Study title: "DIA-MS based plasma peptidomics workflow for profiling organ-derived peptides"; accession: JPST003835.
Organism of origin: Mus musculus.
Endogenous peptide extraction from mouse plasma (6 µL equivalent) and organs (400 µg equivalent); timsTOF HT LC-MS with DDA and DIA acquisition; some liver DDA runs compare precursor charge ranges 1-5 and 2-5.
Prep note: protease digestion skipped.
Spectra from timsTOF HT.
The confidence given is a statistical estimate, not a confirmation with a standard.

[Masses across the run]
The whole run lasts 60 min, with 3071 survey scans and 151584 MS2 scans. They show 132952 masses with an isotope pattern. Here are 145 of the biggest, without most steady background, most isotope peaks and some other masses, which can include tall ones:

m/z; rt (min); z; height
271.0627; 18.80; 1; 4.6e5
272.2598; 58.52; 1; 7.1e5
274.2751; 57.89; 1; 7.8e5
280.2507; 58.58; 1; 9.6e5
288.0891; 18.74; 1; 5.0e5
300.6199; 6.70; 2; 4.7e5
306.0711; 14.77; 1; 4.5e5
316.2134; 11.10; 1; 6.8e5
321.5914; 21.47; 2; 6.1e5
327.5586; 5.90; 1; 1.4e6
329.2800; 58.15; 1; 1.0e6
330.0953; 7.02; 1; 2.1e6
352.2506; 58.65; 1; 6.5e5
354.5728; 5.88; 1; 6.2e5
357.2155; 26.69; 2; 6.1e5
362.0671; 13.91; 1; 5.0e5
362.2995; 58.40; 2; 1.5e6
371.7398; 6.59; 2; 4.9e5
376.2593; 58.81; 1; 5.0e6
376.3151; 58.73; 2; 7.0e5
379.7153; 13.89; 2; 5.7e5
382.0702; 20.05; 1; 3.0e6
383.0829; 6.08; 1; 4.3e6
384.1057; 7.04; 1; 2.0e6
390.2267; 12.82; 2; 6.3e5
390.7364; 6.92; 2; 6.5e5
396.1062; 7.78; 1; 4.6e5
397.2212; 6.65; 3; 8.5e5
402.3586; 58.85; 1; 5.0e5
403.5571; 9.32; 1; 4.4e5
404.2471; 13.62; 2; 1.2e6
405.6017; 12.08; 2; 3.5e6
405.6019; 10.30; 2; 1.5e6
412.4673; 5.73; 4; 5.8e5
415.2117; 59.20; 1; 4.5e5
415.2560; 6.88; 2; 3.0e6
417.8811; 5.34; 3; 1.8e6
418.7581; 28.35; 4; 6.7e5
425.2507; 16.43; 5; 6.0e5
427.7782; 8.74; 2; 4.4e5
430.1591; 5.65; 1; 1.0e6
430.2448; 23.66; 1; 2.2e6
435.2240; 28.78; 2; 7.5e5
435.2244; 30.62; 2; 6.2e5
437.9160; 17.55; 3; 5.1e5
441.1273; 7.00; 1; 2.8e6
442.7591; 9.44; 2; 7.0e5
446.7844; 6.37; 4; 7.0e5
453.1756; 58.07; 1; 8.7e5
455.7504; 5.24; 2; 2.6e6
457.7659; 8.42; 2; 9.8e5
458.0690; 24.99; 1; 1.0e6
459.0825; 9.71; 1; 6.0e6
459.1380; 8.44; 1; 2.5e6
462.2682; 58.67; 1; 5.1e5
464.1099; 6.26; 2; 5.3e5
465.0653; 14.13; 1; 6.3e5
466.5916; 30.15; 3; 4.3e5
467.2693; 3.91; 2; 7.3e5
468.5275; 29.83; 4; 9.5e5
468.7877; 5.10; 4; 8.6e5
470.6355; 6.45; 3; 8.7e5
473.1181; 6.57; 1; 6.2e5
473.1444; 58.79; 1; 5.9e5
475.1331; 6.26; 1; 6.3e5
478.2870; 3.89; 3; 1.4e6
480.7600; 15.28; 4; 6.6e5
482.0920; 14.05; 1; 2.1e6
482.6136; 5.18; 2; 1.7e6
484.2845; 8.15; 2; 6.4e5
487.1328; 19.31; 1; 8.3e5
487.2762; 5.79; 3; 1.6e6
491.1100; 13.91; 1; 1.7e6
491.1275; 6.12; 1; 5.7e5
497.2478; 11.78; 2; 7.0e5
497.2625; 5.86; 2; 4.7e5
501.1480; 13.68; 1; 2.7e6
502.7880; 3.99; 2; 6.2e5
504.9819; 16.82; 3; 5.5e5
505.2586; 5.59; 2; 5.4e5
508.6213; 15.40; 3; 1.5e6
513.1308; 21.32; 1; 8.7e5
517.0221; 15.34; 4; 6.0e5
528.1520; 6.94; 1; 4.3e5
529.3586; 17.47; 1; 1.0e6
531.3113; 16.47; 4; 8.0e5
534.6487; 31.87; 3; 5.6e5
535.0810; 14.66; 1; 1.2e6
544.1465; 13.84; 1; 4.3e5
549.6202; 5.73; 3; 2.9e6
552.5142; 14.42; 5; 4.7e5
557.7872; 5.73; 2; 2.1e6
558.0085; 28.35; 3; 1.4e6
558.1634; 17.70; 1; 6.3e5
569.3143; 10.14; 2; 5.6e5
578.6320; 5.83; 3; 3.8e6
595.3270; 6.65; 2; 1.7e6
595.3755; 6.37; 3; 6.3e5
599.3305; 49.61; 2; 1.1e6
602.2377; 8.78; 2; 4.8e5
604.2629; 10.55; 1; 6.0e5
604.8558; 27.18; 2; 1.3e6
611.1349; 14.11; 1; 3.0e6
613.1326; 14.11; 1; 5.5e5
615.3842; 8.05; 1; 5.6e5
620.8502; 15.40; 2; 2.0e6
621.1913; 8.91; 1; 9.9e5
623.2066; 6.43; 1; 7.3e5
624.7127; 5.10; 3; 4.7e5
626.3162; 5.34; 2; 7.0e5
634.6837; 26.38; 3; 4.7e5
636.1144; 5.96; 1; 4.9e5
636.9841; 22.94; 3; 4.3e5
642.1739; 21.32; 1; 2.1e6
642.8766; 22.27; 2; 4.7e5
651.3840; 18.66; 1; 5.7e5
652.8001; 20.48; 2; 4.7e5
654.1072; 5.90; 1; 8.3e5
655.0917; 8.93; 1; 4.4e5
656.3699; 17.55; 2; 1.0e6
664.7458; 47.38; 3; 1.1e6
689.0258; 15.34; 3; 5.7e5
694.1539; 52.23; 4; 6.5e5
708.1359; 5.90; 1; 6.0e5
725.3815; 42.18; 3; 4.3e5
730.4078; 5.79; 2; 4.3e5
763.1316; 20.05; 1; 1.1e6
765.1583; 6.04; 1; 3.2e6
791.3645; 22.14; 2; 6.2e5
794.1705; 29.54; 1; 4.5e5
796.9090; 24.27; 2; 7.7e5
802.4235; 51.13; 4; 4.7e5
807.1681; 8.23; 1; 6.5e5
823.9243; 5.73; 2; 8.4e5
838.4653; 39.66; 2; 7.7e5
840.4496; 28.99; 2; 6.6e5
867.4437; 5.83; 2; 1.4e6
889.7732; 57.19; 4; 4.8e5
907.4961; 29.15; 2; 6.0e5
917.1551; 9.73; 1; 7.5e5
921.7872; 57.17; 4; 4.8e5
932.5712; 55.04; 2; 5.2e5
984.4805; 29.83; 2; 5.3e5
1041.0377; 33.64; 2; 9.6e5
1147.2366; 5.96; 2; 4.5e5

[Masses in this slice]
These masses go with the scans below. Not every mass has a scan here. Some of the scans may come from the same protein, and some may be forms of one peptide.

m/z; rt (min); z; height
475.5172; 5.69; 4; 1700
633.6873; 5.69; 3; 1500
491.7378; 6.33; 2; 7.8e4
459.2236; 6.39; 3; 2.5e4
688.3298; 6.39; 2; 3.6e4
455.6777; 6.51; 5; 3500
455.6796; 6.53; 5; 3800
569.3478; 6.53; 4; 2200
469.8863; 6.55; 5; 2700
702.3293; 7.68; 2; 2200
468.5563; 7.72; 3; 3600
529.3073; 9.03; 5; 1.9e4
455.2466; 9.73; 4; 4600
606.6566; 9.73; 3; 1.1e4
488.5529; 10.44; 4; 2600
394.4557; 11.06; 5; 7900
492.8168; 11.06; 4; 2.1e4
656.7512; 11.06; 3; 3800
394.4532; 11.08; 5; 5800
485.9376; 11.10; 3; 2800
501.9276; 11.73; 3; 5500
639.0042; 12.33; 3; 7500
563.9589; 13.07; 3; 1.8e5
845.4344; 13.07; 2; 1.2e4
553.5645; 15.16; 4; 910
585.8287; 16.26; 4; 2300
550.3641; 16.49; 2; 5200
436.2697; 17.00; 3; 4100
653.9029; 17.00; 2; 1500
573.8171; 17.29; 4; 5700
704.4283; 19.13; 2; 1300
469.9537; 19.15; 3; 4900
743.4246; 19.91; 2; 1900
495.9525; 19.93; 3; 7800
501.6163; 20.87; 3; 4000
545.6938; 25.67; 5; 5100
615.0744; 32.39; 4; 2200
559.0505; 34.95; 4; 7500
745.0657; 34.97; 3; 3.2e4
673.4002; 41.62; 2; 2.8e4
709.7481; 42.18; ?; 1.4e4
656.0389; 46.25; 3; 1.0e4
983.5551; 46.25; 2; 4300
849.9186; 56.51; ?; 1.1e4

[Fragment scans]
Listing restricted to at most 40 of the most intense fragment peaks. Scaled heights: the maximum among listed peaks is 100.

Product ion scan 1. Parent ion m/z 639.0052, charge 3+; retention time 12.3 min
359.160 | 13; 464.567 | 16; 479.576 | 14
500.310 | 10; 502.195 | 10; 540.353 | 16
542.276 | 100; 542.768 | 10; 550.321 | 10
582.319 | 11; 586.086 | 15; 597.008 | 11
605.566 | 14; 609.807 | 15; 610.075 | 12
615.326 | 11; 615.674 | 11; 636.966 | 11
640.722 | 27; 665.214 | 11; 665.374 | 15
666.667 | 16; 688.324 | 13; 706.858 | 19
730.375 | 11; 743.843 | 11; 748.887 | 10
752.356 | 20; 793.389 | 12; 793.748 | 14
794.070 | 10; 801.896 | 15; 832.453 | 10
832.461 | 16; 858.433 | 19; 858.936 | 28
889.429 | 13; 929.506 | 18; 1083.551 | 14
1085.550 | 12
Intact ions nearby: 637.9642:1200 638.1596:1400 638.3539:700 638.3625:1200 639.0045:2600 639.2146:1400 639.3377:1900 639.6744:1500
Fragment matches: 889.429 is y7, 1083.551 is y9, 542.276 is y9²⁺, 688.324 is y11²⁺, 752.356 is y12²⁺, 801.896 is y13²⁺, 858.433 is y14²⁺, 615.326 is y15³⁺, 540.353 is b5, 832.453 is b7, 929.506 is b8, 706.858 is b12²⁺, 743.843 is y12-NH3²⁺, 793.389 is y13-NH3²⁺, 858.936 is y14²⁺ iso1
Candidates:
* AKLVQYEPPQEEKRAE - 0.99
From: c-Myc-binding protein (Mycbp, Q9EQS3)

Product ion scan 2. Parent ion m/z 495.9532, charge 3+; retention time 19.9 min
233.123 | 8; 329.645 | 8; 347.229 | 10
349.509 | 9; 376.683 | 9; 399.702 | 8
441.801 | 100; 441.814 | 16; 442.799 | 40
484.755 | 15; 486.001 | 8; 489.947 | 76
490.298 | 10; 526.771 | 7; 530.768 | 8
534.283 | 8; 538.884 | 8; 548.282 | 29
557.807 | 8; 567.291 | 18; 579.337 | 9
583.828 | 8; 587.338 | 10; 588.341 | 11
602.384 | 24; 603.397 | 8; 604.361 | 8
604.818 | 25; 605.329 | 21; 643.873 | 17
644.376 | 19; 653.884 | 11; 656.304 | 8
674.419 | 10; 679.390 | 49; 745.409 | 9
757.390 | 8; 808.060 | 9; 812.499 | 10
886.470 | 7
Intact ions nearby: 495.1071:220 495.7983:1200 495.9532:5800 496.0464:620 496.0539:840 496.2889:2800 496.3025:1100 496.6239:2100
Fragment matches: 602.384 is y5, 587.338 is y10²⁺, 643.873 is y11²⁺, 679.390 is y12²⁺, 567.291 is b5-NH3, 548.282 is b10-H2O²⁺, 604.818 is b11-H2O²⁺, 489.947 is parent-H2O³⁺, 644.376 is y11²⁺ iso1
Candidates:
* QALDRQTATQLLK - 0.90
From: Large ribosomal subunit protein eL8 (Rpl7a, P12970)

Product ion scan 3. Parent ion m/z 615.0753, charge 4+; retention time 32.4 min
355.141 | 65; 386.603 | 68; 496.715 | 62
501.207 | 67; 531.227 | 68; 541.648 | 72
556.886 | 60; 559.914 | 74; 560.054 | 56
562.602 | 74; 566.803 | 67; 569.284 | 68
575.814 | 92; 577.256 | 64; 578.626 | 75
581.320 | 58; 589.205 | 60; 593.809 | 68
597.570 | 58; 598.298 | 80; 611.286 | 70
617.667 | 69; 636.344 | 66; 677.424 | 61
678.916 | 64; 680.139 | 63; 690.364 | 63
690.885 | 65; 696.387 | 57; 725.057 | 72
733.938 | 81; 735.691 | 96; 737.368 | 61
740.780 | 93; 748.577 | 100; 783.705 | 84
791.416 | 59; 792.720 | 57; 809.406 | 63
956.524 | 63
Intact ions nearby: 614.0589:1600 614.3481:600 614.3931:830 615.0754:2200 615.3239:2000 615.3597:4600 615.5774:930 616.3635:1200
Fragment matches: 733.938 is y13²⁺
Candidates:
* ASQQDFENALNQVKLLKKDPGN - 0.60
From: Enoyl-CoA delta isomerase 2 (Eci2, Q9WUR2), if the peptide is right

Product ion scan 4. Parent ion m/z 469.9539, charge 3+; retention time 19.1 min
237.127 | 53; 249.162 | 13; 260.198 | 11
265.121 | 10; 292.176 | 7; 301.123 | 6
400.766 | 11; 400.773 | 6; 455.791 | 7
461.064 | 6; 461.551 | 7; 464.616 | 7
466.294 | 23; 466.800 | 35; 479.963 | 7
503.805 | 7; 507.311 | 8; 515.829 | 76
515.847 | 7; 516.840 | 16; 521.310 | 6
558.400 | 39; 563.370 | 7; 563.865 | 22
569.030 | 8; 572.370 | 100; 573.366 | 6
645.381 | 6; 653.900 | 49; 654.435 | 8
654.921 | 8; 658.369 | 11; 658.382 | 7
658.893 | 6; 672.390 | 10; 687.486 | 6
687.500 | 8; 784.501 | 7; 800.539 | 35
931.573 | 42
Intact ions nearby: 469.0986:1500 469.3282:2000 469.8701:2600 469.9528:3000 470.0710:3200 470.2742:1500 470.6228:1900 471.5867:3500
Fragment matches: 260.198 is y2, 558.400 is y5, 800.539 is y7, 400.773 is y7²⁺, 931.573 is y8, 466.294 is y8²⁺, 515.829 is y9²⁺, 572.370 is y10²⁺, 653.900 is y11²⁺, 265.121 is b2, 507.311 is y9-NH3²⁺, 237.127 is a2
Candidates:
* TYLVMNKGKLLK - 0.99
From: Complement C3 (C3, P01027)

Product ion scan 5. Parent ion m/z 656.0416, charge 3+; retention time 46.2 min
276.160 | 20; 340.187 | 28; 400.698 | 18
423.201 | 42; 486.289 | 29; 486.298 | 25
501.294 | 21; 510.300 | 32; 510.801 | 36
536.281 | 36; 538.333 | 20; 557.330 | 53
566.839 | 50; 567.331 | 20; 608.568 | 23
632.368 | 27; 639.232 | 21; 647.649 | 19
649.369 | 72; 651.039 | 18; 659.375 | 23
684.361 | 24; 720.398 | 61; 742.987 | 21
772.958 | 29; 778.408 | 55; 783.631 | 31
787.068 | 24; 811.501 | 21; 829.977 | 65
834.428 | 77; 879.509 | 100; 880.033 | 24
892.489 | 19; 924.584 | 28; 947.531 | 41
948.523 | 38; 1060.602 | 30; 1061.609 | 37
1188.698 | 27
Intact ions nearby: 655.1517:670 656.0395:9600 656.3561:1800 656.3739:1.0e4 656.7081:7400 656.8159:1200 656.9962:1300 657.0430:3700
Fragment matches: 276.160 is y2, 486.289 is y4, 557.330 is y5, 720.398 is y6, 834.428 is y7, 947.531 is y8, 1060.602 is y9, 1188.698 is y10, 659.375 is y11²⁺, 829.977 is y14²⁺, 879.509 is y15²⁺, 423.201 is b4, 536.281 is b5, 649.369 is b6, 778.408 is b7, 510.300 is b9²⁺, 566.839 is b10²⁺, 501.294 is b9-H2O²⁺, 340.187 is int. PLE, 510.801 is b9²⁺ iso1, 1061.609 is y9 iso1
Candidates:
* AHVDLIEKLLNYAPLEK - 0.99
From: DNA-directed RNA polymerases I, II, and III subunit RPABC5 (Polr2l, P62876)

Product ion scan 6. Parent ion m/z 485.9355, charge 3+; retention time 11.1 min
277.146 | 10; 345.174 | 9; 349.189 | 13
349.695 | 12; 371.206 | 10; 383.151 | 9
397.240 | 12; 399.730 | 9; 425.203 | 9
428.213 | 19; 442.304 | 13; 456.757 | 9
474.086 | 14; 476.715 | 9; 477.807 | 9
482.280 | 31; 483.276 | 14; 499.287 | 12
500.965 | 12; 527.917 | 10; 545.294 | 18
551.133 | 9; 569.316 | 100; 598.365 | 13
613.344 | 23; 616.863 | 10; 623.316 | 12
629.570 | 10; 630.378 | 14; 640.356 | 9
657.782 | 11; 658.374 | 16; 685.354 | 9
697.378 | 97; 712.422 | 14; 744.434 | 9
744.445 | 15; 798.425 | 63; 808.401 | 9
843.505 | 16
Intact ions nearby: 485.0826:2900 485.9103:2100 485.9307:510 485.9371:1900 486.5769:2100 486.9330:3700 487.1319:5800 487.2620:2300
Fragment matches: 482.280 is y4, 569.316 is y5, 640.356 is y6, 697.378 is y7, 349.189 is y7²⁺, 798.425 is y8, 345.174 is b3, 545.294 is b5, 658.374 is b6, 623.316 is y6-NH3, 428.213 is b4-H2O, 371.206 is b7-H2O²⁺, 630.378 is a6, 442.304 is int. KTVL
Candidates:
* SEKTVLTGASGHLR - 0.99
From: Complement C3 (C3, P01027)

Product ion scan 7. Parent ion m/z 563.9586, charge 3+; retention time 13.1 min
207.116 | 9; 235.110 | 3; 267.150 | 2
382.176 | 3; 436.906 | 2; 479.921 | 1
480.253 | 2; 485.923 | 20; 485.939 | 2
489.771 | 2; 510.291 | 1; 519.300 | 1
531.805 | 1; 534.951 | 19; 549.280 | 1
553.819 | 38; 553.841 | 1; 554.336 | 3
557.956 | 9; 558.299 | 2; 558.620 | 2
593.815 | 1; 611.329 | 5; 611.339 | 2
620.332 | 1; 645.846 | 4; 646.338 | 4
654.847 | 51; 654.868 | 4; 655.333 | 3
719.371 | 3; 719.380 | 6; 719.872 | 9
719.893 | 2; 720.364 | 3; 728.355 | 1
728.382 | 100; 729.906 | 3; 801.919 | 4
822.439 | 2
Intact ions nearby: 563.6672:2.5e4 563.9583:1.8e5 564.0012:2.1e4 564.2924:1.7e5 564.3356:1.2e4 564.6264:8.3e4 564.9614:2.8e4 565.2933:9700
Fragment matches: 620.332 is y6, 822.439 is y8, 489.771 is y9²⁺, 553.819 is y10²⁺, 611.329 is y11²⁺, 654.847 is y12²⁺, 728.382 is y13²⁺, 485.923 is y13³⁺, 801.919 is y14²⁺, 235.110 is b2, 382.176 is b3, 645.846 is y12-H2O²⁺, 646.338 is y12-NH3²⁺, 719.380 is y13-H2O²⁺, 719.872 is y13-NH3²⁺, 207.116 is a2, 557.956 is parent-H2O³⁺
Candidates:
* SFFSDKRTTTTRVGS - 0.99
From: Transmembrane emp24 domain-containing protein 7 (Tmed7, D3YZZ5)

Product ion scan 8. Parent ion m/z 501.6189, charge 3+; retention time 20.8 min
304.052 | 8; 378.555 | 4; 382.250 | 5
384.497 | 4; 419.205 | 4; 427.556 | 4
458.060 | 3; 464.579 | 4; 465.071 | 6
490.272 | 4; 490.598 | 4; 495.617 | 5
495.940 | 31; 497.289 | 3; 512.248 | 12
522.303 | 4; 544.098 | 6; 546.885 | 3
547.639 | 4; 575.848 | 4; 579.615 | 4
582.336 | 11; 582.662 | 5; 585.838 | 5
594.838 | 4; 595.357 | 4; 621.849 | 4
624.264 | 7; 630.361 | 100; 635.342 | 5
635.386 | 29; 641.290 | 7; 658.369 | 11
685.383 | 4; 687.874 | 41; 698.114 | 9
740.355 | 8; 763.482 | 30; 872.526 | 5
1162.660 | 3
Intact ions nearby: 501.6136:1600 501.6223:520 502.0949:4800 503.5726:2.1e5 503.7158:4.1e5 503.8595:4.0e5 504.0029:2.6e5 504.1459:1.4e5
Fragment matches: 522.303 is y4, 635.386 is y5, 763.482 is y6, 382.250 is y6²⁺, 1162.660 is y10, 630.361 is y11²⁺, 687.874 is y12²⁺, 512.248 is b5, 641.290 is b6, 740.355 is b7, 621.849 is y11-NH3²⁺, 624.264 is b6-NH3, 495.617 is parent-H2O³⁺, 495.940 is parent-NH3³⁺
Candidates:
* KDPGNEVKLRLYA - 0.99
From: Enoyl-CoA delta isomerase 2 (Eci2, Q9WUR2)

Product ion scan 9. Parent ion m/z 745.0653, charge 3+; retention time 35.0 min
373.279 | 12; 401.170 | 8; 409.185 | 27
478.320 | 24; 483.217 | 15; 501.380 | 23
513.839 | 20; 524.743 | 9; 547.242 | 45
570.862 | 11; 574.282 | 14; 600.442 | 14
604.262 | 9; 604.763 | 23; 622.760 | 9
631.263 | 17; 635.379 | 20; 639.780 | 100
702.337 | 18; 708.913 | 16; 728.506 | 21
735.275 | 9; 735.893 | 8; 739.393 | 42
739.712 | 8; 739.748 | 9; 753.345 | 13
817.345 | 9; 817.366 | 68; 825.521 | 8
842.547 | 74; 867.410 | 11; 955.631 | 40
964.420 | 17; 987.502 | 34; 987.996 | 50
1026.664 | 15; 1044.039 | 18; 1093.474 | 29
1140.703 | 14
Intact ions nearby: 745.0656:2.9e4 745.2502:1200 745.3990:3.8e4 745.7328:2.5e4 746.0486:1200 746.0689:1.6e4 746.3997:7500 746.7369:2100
Fragment matches: 373.279 is y3, 501.380 is y4, 600.442 is y5, 728.506 is y6, 842.547 is y7, 955.631 is y8, 478.320 is y8²⁺, 1026.664 is y9, 513.839 is y9²⁺, 1140.703 is y10, 570.862 is y10²⁺, 635.379 is y11²⁺, 708.913 is y12²⁺, 574.282 is b5, 702.337 is b6, 817.366 is b7, 409.185 is b7²⁺, 964.420 is b8, 1093.474 is b9, 547.242 is b9²⁺, 604.262 is b10²⁺, 639.780 is b11²⁺, 753.345 is b13²⁺, 987.502 is b17²⁺, 1044.039 is b18²⁺, 825.521 is y7-NH3, 631.263 is b11-NH3²⁺, 739.393 is parent-NH3³⁺, 987.996 is b17²⁺ iso1
Candidates:
* MRASQQDFENALNQVKLLK - 0.99
From: Enoyl-CoA delta isomerase 2 (Eci2, Q9WUR2)

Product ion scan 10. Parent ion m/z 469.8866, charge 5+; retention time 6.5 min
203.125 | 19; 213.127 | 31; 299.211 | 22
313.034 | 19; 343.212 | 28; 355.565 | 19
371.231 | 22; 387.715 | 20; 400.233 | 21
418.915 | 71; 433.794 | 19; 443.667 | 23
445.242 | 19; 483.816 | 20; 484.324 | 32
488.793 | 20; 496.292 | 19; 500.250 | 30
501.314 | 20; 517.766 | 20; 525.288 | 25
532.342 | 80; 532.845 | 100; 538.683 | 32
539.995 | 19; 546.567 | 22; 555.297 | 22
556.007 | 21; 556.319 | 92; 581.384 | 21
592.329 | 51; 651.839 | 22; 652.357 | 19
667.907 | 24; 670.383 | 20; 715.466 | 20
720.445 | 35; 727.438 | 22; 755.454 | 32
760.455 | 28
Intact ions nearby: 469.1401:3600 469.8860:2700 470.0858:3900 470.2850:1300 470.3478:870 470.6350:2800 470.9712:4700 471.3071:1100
Fragment matches: 484.324 is y4, 581.384 is y5, 483.816 is y8²⁺, 532.342 is y9²⁺, 667.907 is y12²⁺, 760.455 is y14²⁺, 556.319 is b5, 755.454 is b7, 592.329 is b12²⁺, 720.445 is y6-NH3, 532.845 is y9²⁺ iso1
Candidates:
* ARAEKKAAGKGDVPTKRPPVLR - 0.90
From: Large ribosomal subunit protein eL8 (Rpl7a, P12970)

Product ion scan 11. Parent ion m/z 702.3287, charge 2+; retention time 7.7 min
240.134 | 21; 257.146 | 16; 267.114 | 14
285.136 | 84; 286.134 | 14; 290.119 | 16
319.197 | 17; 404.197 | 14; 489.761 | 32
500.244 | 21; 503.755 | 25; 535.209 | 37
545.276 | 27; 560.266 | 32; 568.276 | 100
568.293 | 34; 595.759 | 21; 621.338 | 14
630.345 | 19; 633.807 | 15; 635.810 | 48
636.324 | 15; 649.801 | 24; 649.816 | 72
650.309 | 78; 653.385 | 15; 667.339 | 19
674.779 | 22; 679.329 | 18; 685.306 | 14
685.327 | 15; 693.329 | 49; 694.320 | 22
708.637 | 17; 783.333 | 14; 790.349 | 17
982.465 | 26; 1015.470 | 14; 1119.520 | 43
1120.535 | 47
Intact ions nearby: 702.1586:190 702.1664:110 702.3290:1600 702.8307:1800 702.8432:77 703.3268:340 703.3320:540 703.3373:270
Fragment matches: 535.209 is y4, 783.333 is y6, 982.465 is y8, 1119.520 is y9, 560.266 is y9²⁺, 633.807 is y10²⁺, 285.136 is b2, 621.338 is b5, 503.755 is b8²⁺, 568.276 is b9²⁺, 649.801 is b10²⁺, 693.329 is parent-H2O²⁺
Candidates:
* HFHAKFTHEYS - 0.99
From: Alanine aminotransferase 1 (Gpt, Q8QZR5)

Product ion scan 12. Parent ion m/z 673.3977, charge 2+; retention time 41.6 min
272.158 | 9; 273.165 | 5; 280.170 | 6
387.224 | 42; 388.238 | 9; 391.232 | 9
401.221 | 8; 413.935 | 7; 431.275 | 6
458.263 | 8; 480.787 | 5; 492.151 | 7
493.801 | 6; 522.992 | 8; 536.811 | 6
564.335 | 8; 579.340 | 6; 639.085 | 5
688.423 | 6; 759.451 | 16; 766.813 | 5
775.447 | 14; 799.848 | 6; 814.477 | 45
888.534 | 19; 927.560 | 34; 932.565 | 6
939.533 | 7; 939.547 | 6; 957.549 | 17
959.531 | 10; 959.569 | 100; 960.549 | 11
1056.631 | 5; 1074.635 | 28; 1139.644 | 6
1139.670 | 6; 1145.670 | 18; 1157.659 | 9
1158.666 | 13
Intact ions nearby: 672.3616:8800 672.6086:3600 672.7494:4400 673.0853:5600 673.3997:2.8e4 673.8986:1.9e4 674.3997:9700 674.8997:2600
Fragment matches: 387.224 is y4, 458.263 is y5, 814.477 is y8, 927.560 is y9, 1074.635 is y10, 1145.670 is y11, 272.158 is b3, 775.447 is b7, 888.534 is b8, 959.569 is b9, 1056.631 is b10, 1157.659 is b11, 579.340 is b11²⁺, 564.335 is y11-H2O²⁺, 401.221 is b4-H2O, 1139.670 is b11-H2O
Candidates:
* SIAFISRLAPTVA - 0.99
From: Transmembrane protein 33 (Tmem33, Q9CR67)

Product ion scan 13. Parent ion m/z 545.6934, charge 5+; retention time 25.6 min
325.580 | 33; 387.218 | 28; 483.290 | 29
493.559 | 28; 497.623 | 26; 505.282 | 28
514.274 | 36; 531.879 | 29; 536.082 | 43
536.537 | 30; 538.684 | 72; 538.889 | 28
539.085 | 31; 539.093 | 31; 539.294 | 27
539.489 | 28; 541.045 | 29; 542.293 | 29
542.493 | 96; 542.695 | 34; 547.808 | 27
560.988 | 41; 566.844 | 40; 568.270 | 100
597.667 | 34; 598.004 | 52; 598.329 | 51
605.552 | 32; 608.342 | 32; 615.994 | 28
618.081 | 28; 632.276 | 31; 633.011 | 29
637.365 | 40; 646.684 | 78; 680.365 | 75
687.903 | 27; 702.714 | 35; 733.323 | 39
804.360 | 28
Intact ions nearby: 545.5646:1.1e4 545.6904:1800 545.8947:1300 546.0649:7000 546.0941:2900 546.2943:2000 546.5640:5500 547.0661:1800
Fragment matches: no ion series assigned
Candidates: unassigned

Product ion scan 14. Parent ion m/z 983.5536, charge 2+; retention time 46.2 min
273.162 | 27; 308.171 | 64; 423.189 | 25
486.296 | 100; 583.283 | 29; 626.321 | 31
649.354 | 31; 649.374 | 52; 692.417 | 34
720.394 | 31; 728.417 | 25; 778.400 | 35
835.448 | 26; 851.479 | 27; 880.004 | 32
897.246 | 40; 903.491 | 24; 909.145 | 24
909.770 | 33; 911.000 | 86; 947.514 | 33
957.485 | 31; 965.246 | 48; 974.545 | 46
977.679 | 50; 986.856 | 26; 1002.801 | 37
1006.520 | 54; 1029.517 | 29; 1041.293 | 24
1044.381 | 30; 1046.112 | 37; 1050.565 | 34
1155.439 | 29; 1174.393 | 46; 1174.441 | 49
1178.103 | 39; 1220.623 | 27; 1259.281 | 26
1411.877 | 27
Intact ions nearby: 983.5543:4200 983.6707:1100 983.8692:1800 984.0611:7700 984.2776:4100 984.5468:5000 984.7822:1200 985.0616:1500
The same neutral mass as scan 5, in a different charge state and at about the same time. Shared peaks include scan 5's b6, b7, y4, y6 and y8.
Fragment matches: 486.296 is y4, 720.394 is y6, 947.514 is y8, 308.171 is b3, 649.374 is b6, 778.400 is b7, 974.545 is parent-H2O²⁺
Candidates:
* AHVDLIEKLLNYAPLEK - 0.50
From: DNA-directed RNA polymerases I, II, and III subunit RPABC5 (Polr2l, P62876), if the peptide is right

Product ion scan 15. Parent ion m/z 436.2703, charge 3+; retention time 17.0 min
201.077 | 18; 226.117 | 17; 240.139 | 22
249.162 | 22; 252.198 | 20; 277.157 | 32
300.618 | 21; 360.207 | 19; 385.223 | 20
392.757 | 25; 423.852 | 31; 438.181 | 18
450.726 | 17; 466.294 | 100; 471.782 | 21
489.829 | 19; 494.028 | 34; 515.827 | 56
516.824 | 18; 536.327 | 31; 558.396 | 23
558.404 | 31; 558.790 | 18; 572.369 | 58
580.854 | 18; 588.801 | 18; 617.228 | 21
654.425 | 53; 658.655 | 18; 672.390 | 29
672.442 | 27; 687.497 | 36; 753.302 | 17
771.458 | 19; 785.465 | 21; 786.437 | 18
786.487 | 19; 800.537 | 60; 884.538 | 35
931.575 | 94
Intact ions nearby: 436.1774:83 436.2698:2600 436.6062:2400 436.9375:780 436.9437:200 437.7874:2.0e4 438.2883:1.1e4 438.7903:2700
Against scan 4, the neutral mass is about 101.05 Da lighter. The peaks in common include that scan's y5, y7, y8, y8²⁺, y9²⁺ and y10²⁺.
Fragment matches: 558.396 is y5, 800.537 is y7, 931.575 is y8, 466.294 is y8²⁺, 515.827 is y9²⁺, 572.369 is y10²⁺, 277.157 is b2, 580.854 is b10²⁺, 249.162 is a2
Candidates:
* YLVMNKGKLLK - 0.99
From: Complement C3 (C3, P01027)

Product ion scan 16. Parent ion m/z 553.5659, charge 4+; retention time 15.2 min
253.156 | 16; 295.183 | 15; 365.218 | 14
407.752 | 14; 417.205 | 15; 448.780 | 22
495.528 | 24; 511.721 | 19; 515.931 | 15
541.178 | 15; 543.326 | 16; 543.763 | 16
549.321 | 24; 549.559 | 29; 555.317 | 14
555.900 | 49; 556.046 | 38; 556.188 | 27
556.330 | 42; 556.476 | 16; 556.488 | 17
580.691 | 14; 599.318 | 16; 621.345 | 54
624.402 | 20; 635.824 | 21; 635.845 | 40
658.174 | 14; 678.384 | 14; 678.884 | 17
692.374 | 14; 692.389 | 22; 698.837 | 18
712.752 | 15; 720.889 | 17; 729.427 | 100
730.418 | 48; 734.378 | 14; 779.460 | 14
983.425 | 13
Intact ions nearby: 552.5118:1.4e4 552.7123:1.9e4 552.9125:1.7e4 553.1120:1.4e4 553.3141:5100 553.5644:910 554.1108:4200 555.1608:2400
Fragment matches: 729.427 is y6, 365.218 is y6²⁺, 635.845 is y11²⁺, 692.389 is y12²⁺, 624.402 is b5, 621.345 is b11²⁺, 555.317 is b10-NH3²⁺
Candidates:
* KRPKNFGIGQDIQPKRDLT - 0.90
From: Large ribosomal subunit protein eL8 (Rpl7a, P12970)

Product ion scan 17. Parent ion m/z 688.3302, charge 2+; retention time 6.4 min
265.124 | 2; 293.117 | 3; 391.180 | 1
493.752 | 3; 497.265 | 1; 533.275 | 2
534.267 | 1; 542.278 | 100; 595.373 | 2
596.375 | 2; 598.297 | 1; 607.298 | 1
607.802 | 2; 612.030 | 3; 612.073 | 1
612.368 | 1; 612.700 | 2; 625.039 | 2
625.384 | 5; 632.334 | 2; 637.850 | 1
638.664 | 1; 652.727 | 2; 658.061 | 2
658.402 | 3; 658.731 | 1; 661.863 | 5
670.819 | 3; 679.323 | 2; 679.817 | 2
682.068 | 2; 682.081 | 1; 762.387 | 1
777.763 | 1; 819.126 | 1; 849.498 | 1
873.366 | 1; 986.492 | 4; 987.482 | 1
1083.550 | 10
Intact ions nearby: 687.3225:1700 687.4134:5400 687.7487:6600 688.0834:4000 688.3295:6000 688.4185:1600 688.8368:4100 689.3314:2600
Fragment matches: 632.334 is y5, 986.492 is y8, 493.752 is y8²⁺, 1083.550 is y9, 542.278 is y9²⁺, 293.117 is b2, 873.366 is b7, 533.275 is y9-H2O²⁺, 598.297 is y10-NH3²⁺, 265.124 is a2, 679.323 is parent-H2O²⁺, 679.817 is parent-NH3²⁺
Candidates:
* YEPPQEEKRAE - 0.90
From: c-Myc-binding protein (Mycbp, Q9EQS3)

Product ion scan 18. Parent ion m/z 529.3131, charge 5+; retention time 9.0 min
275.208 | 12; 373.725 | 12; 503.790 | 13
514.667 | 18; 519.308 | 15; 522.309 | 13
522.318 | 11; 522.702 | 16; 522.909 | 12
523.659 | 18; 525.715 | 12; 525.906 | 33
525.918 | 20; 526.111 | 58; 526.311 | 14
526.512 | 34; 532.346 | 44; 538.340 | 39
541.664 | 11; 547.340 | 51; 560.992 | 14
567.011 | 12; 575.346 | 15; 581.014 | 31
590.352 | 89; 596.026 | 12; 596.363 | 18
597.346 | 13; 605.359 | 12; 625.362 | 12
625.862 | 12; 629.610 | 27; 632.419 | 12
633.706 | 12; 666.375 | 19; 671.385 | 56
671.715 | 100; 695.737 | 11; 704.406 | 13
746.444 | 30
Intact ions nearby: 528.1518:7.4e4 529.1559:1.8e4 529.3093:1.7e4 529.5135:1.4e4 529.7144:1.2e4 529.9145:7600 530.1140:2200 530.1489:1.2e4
Fragment matches: 275.208 is y2, 532.346 is y4, 746.444 is y6, 373.725 is y6²⁺, 523.659 is b14³⁺, 547.340 is b15³⁺, 590.352 is b16³⁺, 671.385 is b18³⁺, 704.406 is b19³⁺, 525.715 is parent-H2O⁵⁺, 525.906 is parent-NH3⁵⁺, 525.918 is parent-H2O⁵⁺ iso1, 526.111 is parent-NH3⁵⁺ iso1, 526.311 is parent-NH3⁵⁺ iso2, 526.512 is parent-NH3⁵⁺ iso3, 671.715 is b18³⁺ iso1
Candidates:
* ARLFGIRAKRAKEAAEQDVEKKK - 0.85
From: Large ribosomal subunit protein eL13 (Rpl13, P47963)

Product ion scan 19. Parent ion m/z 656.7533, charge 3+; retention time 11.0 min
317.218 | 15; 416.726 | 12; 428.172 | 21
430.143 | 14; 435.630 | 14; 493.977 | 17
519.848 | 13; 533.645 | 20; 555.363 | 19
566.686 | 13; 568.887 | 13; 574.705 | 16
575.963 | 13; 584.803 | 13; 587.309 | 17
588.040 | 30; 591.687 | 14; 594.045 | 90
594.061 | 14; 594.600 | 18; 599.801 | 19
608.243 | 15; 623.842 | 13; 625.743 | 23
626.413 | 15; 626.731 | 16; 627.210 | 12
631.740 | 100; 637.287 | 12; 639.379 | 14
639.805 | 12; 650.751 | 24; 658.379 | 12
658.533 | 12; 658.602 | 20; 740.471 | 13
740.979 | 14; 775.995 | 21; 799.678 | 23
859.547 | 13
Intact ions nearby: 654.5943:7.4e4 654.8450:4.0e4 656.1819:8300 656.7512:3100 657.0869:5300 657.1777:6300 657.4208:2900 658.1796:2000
Fragment matches: 317.218 is y3, 519.848 is b9²⁺, 555.363 is b10²⁺, 740.471 is b13²⁺, 775.995 is b14²⁺, 650.751 is parent-H2O³⁺, 740.979 is b13²⁺ iso1
Candidates:
* RIAKLEKAKAKELATKLG - 0.90
From: Large ribosomal subunit protein eL8 (Rpl7a, P12970)

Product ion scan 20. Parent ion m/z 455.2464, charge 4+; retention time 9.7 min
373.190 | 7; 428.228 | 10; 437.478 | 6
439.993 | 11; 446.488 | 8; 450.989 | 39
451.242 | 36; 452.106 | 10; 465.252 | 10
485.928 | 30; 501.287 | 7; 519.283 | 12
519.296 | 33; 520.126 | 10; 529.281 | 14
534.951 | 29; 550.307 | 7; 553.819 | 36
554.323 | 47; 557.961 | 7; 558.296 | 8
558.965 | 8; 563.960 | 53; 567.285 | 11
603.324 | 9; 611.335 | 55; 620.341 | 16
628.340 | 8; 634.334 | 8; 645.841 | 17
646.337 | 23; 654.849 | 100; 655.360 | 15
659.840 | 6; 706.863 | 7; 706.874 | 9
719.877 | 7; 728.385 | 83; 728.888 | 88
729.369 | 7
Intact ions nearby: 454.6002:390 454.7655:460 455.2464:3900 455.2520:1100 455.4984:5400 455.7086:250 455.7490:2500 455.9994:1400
Compared with scan 7, this peptide measures about 128.10 Da heavier. Shared peaks include that scan's y6, y10²⁺, y11²⁺, y12²⁺, y13²⁺ and y13³⁺.
Fragment matches: 519.283 is y5, 620.341 is y6, 553.819 is y10²⁺, 611.335 is y11²⁺, 654.849 is y12²⁺, 728.385 is y13²⁺, 485.928 is y13³⁺, 534.951 is y14³⁺, 563.960 is y15³⁺, 501.287 is y5-H2O, 603.324 is y6-NH3, 645.841 is y12-H2O²⁺, 646.337 is y12-NH3²⁺, 719.877 is y13-NH3²⁺, 450.989 is parent-NH3⁴⁺, 451.242 is parent-NH3⁴⁺ iso1, 554.323 is y10²⁺ iso1, 728.888 is y13²⁺ iso1
Candidates:
* KSFFSDKRTTTTRVGS - 0.99
From: Transmembrane emp24 domain-containing protein 7 (Tmed7, D3YZZ5)

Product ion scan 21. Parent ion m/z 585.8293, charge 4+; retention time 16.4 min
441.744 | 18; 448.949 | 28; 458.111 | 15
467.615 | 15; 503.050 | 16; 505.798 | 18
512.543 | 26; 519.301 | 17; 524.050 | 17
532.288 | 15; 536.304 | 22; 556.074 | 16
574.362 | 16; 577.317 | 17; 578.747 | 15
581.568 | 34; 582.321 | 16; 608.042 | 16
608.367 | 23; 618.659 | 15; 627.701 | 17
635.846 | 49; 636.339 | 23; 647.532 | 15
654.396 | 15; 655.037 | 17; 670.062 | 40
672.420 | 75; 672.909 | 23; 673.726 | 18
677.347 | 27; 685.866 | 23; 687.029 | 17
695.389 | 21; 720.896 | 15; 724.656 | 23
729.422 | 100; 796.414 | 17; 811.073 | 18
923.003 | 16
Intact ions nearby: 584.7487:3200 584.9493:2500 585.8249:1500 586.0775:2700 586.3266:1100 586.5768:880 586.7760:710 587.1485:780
Relative to scan 16, this peptide measures about 129.05 Da heavier. The peaks in common include that scan's y6 and y11²⁺. Shifted by that mass, divided by the ion's charge: that scan's b11²⁺ to 685.866 (b12²⁺ here).
Fragment matches: 729.422 is y6, 635.846 is y11²⁺, 720.896 is y13²⁺, 685.866 is b12²⁺, 441.744 is b7-H2O²⁺, 677.347 is b12-NH3²⁺, 581.568 is parent-NH3⁴⁺
Candidates:
* EKRPKNFGIGQDIQPKRDLT - 0.60
From: Large ribosomal subunit protein eL8 (Rpl7a, P12970), if the peptide is right

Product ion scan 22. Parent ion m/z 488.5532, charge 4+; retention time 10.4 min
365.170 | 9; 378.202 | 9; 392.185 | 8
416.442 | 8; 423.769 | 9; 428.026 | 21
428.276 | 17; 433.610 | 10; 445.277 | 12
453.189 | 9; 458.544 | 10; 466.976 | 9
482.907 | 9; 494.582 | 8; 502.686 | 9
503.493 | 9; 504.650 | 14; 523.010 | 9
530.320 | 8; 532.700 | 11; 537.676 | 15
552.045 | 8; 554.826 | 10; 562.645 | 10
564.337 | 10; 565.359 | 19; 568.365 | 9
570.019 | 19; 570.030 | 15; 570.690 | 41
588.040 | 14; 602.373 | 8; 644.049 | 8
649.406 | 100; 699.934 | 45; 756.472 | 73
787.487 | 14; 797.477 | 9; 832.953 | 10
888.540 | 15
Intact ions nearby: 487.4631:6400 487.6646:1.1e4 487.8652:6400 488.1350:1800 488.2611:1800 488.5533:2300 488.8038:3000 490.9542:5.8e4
Fragment matches: 602.373 is y5, 787.487 is y7, 888.540 is y8, 565.359 is y10²⁺, 649.406 is y12²⁺, 699.934 is y13²⁺, 756.472 is y14²⁺, 504.650 is y14³⁺, 537.676 is y15³⁺, 570.019 is y16³⁺
Candidates:
* ATAPVLTPAKITGKGKKRN - 0.99
From: Dolichyl-diphosphooligosaccharide--protein glycosyltransferase subunit KCP2 (Krtcap2, Q5RL79)

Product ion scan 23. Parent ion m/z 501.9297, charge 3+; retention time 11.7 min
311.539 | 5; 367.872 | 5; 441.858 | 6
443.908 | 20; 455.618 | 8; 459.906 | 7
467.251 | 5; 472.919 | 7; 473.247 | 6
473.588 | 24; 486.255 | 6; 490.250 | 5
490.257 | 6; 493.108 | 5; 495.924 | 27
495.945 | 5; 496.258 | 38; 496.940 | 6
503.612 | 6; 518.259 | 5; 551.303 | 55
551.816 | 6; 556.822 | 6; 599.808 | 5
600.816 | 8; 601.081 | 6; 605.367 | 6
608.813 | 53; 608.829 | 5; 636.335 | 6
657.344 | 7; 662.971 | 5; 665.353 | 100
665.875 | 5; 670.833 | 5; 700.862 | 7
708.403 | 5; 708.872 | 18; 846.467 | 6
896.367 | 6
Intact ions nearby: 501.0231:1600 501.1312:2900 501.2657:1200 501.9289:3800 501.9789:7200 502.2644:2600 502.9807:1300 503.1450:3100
Fragment matches: 551.303 is y9²⁺, 608.813 is y10²⁺, 665.353 is y11²⁺, 443.908 is y11³⁺, 708.872 is y12²⁺, 472.919 is y12³⁺, 490.250 is y4-NH3, 846.467 is y7-NH3, 599.808 is y10-H2O²⁺, 670.833 is b12-NH3²⁺, 495.924 is parent-H2O³⁺, 496.258 is parent-NH3³⁺
Candidates:
* SSLDHTSIRRGFQ - 0.90
From: Cytochrome c1, heme protein, mitochondrial (Cyc1, Q9D0M3)

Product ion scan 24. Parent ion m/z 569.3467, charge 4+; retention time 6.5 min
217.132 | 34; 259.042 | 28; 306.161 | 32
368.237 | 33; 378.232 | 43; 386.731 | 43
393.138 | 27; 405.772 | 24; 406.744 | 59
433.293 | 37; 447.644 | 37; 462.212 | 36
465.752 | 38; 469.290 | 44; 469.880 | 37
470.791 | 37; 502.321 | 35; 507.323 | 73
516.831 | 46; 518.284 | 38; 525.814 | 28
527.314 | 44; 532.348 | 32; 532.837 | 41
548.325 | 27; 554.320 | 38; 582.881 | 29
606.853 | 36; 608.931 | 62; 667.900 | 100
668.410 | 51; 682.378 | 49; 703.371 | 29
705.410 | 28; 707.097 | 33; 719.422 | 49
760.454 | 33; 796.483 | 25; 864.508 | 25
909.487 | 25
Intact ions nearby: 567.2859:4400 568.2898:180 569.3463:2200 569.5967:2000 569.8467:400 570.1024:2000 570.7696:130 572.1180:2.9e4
Against scan 10, this peptide measures about 71.04 Da lighter. The peaks in common include scan 10's y9²⁺, y12²⁺ and y14²⁺.
Fragment matches: 433.293 is y7²⁺, 532.348 is y9²⁺, 667.900 is y12²⁺, 760.454 is y14²⁺, 378.232 is b7²⁺, 406.744 is b8²⁺, 470.791 is b9²⁺, 705.410 is b14²⁺
Candidates:
* RAEKKAAGKGDVPTKRPPVLR - 0.90
From: Large ribosomal subunit protein eL8 (Rpl7a, P12970)

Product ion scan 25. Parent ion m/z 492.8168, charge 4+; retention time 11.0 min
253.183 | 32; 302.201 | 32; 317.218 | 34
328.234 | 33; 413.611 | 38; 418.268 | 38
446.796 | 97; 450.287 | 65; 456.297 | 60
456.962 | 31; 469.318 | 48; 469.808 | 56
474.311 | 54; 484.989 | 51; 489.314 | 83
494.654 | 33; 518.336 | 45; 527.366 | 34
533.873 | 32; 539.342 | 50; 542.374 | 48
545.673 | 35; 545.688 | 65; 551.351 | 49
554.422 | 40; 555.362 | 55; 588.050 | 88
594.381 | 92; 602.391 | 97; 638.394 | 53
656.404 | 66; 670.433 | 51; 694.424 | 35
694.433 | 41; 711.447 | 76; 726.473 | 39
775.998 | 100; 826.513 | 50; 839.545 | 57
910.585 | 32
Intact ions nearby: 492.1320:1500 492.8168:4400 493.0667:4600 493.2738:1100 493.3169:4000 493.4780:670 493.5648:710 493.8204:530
The same neutral mass as scan 19, in a different charge state and at about the same time. Recurring here: scan 19's b10²⁺, b14²⁺ and y3.
Fragment matches: 317.218 is y3, 418.268 is y4, 602.391 is y6, 469.318 is b4, 711.447 is b6, 839.545 is b7, 910.585 is b8, 555.362 is b10²⁺, 456.297 is b12³⁺, 775.998 is b14²⁺, 826.513 is b15²⁺, 551.351 is b15³⁺, 694.424 is b6-NH3, 446.796 is b8-H2O²⁺, 328.234 is int. KAK
Candidates:
* RIAKLEKAKAKELATKLG - 0.90
From: Large ribosomal subunit protein eL8 (Rpl7a, P12970)

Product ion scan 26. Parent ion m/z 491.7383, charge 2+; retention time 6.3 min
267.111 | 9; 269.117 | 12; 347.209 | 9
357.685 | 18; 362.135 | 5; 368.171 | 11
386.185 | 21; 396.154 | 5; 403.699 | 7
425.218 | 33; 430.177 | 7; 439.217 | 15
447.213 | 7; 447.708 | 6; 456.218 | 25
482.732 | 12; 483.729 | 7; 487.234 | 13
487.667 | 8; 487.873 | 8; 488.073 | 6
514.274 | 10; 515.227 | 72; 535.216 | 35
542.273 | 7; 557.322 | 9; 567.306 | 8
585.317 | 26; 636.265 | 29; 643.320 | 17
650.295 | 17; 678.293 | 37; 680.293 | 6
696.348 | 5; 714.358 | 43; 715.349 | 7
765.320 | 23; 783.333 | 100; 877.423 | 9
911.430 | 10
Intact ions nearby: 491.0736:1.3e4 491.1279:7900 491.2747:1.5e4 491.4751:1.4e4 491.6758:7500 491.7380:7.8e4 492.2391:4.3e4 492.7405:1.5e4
Against scan 11, this peptide measures about 421.18 Da lighter. The peaks in common include that scan's y4 and y6. Shifted by that mass, divided by the ion's charge: scan 11's b9²⁺ to 357.685 (b6²⁺ here), b10²⁺ to 439.217 (b7²⁺ here).
Fragment matches: 269.117 is y2, 535.216 is y4, 636.265 is y5, 783.333 is y6, 911.430 is y7, 456.218 is y7²⁺, 347.209 is b3, 585.317 is b5, 714.358 is b6, 357.685 is b6²⁺, 877.423 is b7, 439.217 is b7²⁺, 765.320 is y6-H2O, 447.213 is y7-H2O²⁺, 447.708 is y7-NH3²⁺, 567.306 is b5-H2O, 696.348 is b6-H2O, 557.322 is a5, 482.732 is parent-H2O²⁺, 267.111 is int. HE, 368.171 is int. FTH-H2O, 386.185 is int. FTH, 430.177 is int. HEY, 515.227 is int. FTHE
Candidates:
* AKFTHEYS - 0.99
From: Alanine aminotransferase 1 (Gpt, Q8QZR5)

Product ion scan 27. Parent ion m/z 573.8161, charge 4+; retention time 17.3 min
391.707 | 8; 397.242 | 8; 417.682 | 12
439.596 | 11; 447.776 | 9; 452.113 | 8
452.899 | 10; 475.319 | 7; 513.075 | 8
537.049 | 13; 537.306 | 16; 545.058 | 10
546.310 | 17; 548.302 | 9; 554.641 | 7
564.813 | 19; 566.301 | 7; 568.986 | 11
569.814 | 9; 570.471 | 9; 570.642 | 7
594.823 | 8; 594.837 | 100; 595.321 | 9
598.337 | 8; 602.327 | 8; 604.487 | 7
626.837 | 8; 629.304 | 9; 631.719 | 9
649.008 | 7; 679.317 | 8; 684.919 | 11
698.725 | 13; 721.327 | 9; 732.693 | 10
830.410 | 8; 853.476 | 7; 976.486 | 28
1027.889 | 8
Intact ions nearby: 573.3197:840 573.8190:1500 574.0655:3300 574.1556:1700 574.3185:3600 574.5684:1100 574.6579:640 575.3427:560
Fragment matches: 546.310 is y9²⁺, 594.837 is y10²⁺, 439.596 is y11³⁺, 598.337 is b6, 976.486 is b10, 537.306 is y9-H2O²⁺
Candidates:
* SLPRGSSSGFKPFKSGPPRRF - 0.60
From: SAFB-like transcription modulator (Sltm, Q8CH25), if the peptide is right

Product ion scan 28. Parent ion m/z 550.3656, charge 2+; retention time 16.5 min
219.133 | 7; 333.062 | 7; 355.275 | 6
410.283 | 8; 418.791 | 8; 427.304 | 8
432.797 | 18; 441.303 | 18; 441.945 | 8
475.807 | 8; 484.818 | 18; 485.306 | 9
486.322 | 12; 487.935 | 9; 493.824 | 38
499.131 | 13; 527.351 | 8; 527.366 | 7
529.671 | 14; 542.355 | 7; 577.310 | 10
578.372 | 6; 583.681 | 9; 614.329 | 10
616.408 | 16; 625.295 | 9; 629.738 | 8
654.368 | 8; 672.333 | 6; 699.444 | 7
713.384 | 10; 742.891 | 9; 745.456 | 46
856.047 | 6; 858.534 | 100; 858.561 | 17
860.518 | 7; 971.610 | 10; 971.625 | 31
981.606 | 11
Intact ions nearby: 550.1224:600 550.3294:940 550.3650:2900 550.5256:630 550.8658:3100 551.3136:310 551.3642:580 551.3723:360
Fragment matches: 219.133 is y2, 616.408 is y5, 745.456 is y6, 858.534 is y7, 971.625 is y8, 486.322 is y8²⁺, 355.275 is b3, 441.303 is b7²⁺, 484.818 is b8²⁺, 475.807 is b8-H2O²⁺
Candidates:
* KILERKLSL - 0.98
From: Glutamyl-tRNA(Gln) amidotransferase subunit B, mitochondrial (Gatb, Q99JT1)

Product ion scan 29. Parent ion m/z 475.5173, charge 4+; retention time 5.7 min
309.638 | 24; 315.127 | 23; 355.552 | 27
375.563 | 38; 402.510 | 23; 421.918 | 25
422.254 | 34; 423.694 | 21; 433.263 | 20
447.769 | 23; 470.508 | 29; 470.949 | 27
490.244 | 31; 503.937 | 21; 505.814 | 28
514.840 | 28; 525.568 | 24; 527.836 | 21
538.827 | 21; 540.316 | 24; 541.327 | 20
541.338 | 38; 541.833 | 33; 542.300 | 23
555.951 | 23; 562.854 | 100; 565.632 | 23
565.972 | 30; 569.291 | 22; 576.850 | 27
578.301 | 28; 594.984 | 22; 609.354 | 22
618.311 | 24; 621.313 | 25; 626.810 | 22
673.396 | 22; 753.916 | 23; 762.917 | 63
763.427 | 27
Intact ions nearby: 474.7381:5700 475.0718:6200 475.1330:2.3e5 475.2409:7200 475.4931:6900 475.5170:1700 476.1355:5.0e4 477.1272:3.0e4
Fragment matches: 490.244 is y4, 618.311 is y5, 505.814 is b9²⁺, 541.338 is b10²⁺, 576.850 is b11²⁺, 762.917 is b14²⁺, 753.916 is b14-H2O²⁺
Candidates:
* GIRAKRAKEAAEQDVEK - 0.90
From: Large ribosomal subunit protein eL13 (Rpl13, P47963)

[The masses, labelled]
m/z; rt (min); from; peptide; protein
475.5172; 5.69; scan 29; GIRAKRAKEAAEQDVEK; Rpl13
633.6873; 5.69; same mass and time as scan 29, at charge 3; GIRAKRAKEAAEQDVEK; Rpl13
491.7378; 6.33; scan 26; AKFTHEYS; Gpt
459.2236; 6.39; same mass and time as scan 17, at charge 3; YEPPQEEKRAE; Mycbp
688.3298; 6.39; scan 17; YEPPQEEKRAE; Mycbp
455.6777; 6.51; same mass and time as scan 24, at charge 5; RAEKKAAGKGDVPTKRPPVLR; Rpl7a
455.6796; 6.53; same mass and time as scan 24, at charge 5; RAEKKAAGKGDVPTKRPPVLR; Rpl7a
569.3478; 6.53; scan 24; RAEKKAAGKGDVPTKRPPVLR; Rpl7a
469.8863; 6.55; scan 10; ARAEKKAAGKGDVPTKRPPVLR; Rpl7a
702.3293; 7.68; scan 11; HFHAKFTHEYS; Gpt
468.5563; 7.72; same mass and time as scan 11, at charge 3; HFHAKFTHEYS; Gpt
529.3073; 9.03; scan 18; ARLFGIRAKRAKEAAEQDVEKKK; Rpl13
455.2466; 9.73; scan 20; KSFFSDKRTTTTRVGS; Tmed7
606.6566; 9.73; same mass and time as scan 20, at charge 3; KSFFSDKRTTTTRVGS; Tmed7
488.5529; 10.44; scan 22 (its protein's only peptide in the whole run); ATAPVLTPAKITGKGKKRN; Krtcap2 (rests on one peptide)
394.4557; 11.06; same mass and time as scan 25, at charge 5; RIAKLEKAKAKELATKLG; Rpl7a
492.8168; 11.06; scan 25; RIAKLEKAKAKELATKLG; Rpl7a
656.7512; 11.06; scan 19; RIAKLEKAKAKELATKLG; Rpl7a
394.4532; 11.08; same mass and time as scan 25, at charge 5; RIAKLEKAKAKELATKLG; Rpl7a
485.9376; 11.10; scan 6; SEKTVLTGASGHLR; C3
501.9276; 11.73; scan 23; SSLDHTSIRRGFQ; Cyc1
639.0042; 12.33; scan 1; AKLVQYEPPQEEKRAE; Mycbp
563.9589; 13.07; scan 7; SFFSDKRTTTTRVGS; Tmed7
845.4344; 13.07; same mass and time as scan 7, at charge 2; SFFSDKRTTTTRVGS; Tmed7
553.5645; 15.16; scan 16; KRPKNFGIGQDIQPKRDLT; Rpl7a
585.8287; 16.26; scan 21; EKRPKNFGIGQDIQPKRDLT (uncertain); Rpl7a, if the peptide is right
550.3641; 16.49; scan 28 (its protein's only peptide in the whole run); KILERKLSL; Gatb (rests on one peptide)
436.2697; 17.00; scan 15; YLVMNKGKLLK; C3
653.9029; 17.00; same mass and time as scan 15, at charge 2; YLVMNKGKLLK; C3
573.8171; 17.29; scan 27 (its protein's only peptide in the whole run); SLPRGSSSGFKPFKSGPPRRF (uncertain); Sltm, if the peptide is right (rests on one peptide)
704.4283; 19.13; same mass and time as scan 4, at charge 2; TYLVMNKGKLLK; C3
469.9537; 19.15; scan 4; TYLVMNKGKLLK; C3
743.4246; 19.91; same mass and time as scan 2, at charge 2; QALDRQTATQLLK; Rpl7a
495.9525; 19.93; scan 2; QALDRQTATQLLK; Rpl7a
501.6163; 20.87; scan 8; KDPGNEVKLRLYA; Eci2
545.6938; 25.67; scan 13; unassigned; -
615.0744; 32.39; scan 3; ASQQDFENALNQVKLLKKDPGN (uncertain); Eci2, if the peptide is right
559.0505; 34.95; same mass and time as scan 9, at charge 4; MRASQQDFENALNQVKLLK; Eci2
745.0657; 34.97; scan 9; MRASQQDFENALNQVKLLK; Eci2
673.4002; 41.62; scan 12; SIAFISRLAPTVA; Tmem33
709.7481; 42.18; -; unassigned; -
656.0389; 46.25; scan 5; AHVDLIEKLLNYAPLEK; Polr2l
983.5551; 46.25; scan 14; AHVDLIEKLLNYAPLEK (uncertain); Polr2l, if the peptide is right
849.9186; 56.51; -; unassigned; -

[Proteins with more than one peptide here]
- Scans 1 and 17: 2 peptides of c-Myc-binding protein (Mycbp, Q9EQS3). These scans cover residues 88-103 of its 103 residues.
- Scans 2, 10, 16, 19, 24 and 25: 5 peptides of Large ribosomal subunit protein eL8 (Rpl7a, P12970). These scans cover residues 34-52, 85-97, 116-137 and 249-266 of its 266 residues. Scan 21 may belong here too.
- Scans 4, 6 and 15: 3 peptides of Complement C3 (C3, P01027). These scans cover residues 72-85 and 491-502 of its 1663 residues.
- Scans 7 and 20: 2 peptides of Transmembrane emp24 domain-containing protein 7 (Tmed7, D3YZZ5). These scans cover residues 209-224 of its 224 residues.
- Scans 8 and 9: 2 peptides of Enoyl-CoA delta isomerase 2 (Eci2, Q9WUR2). These scans cover residues 34-65 of its 391 residues. Scan 3 may belong here too.
- Scans 11 and 26: 2 peptides of Alanine aminotransferase 1 (Gpt, Q8QZR5). These scans cover residues 486-496 of its 496 residues.
- Scans 18 and 29: 2 peptides of Large ribosomal subunit protein eL13 (Rpl13, P47963). These scans cover residues 189-211 of its 211 residues.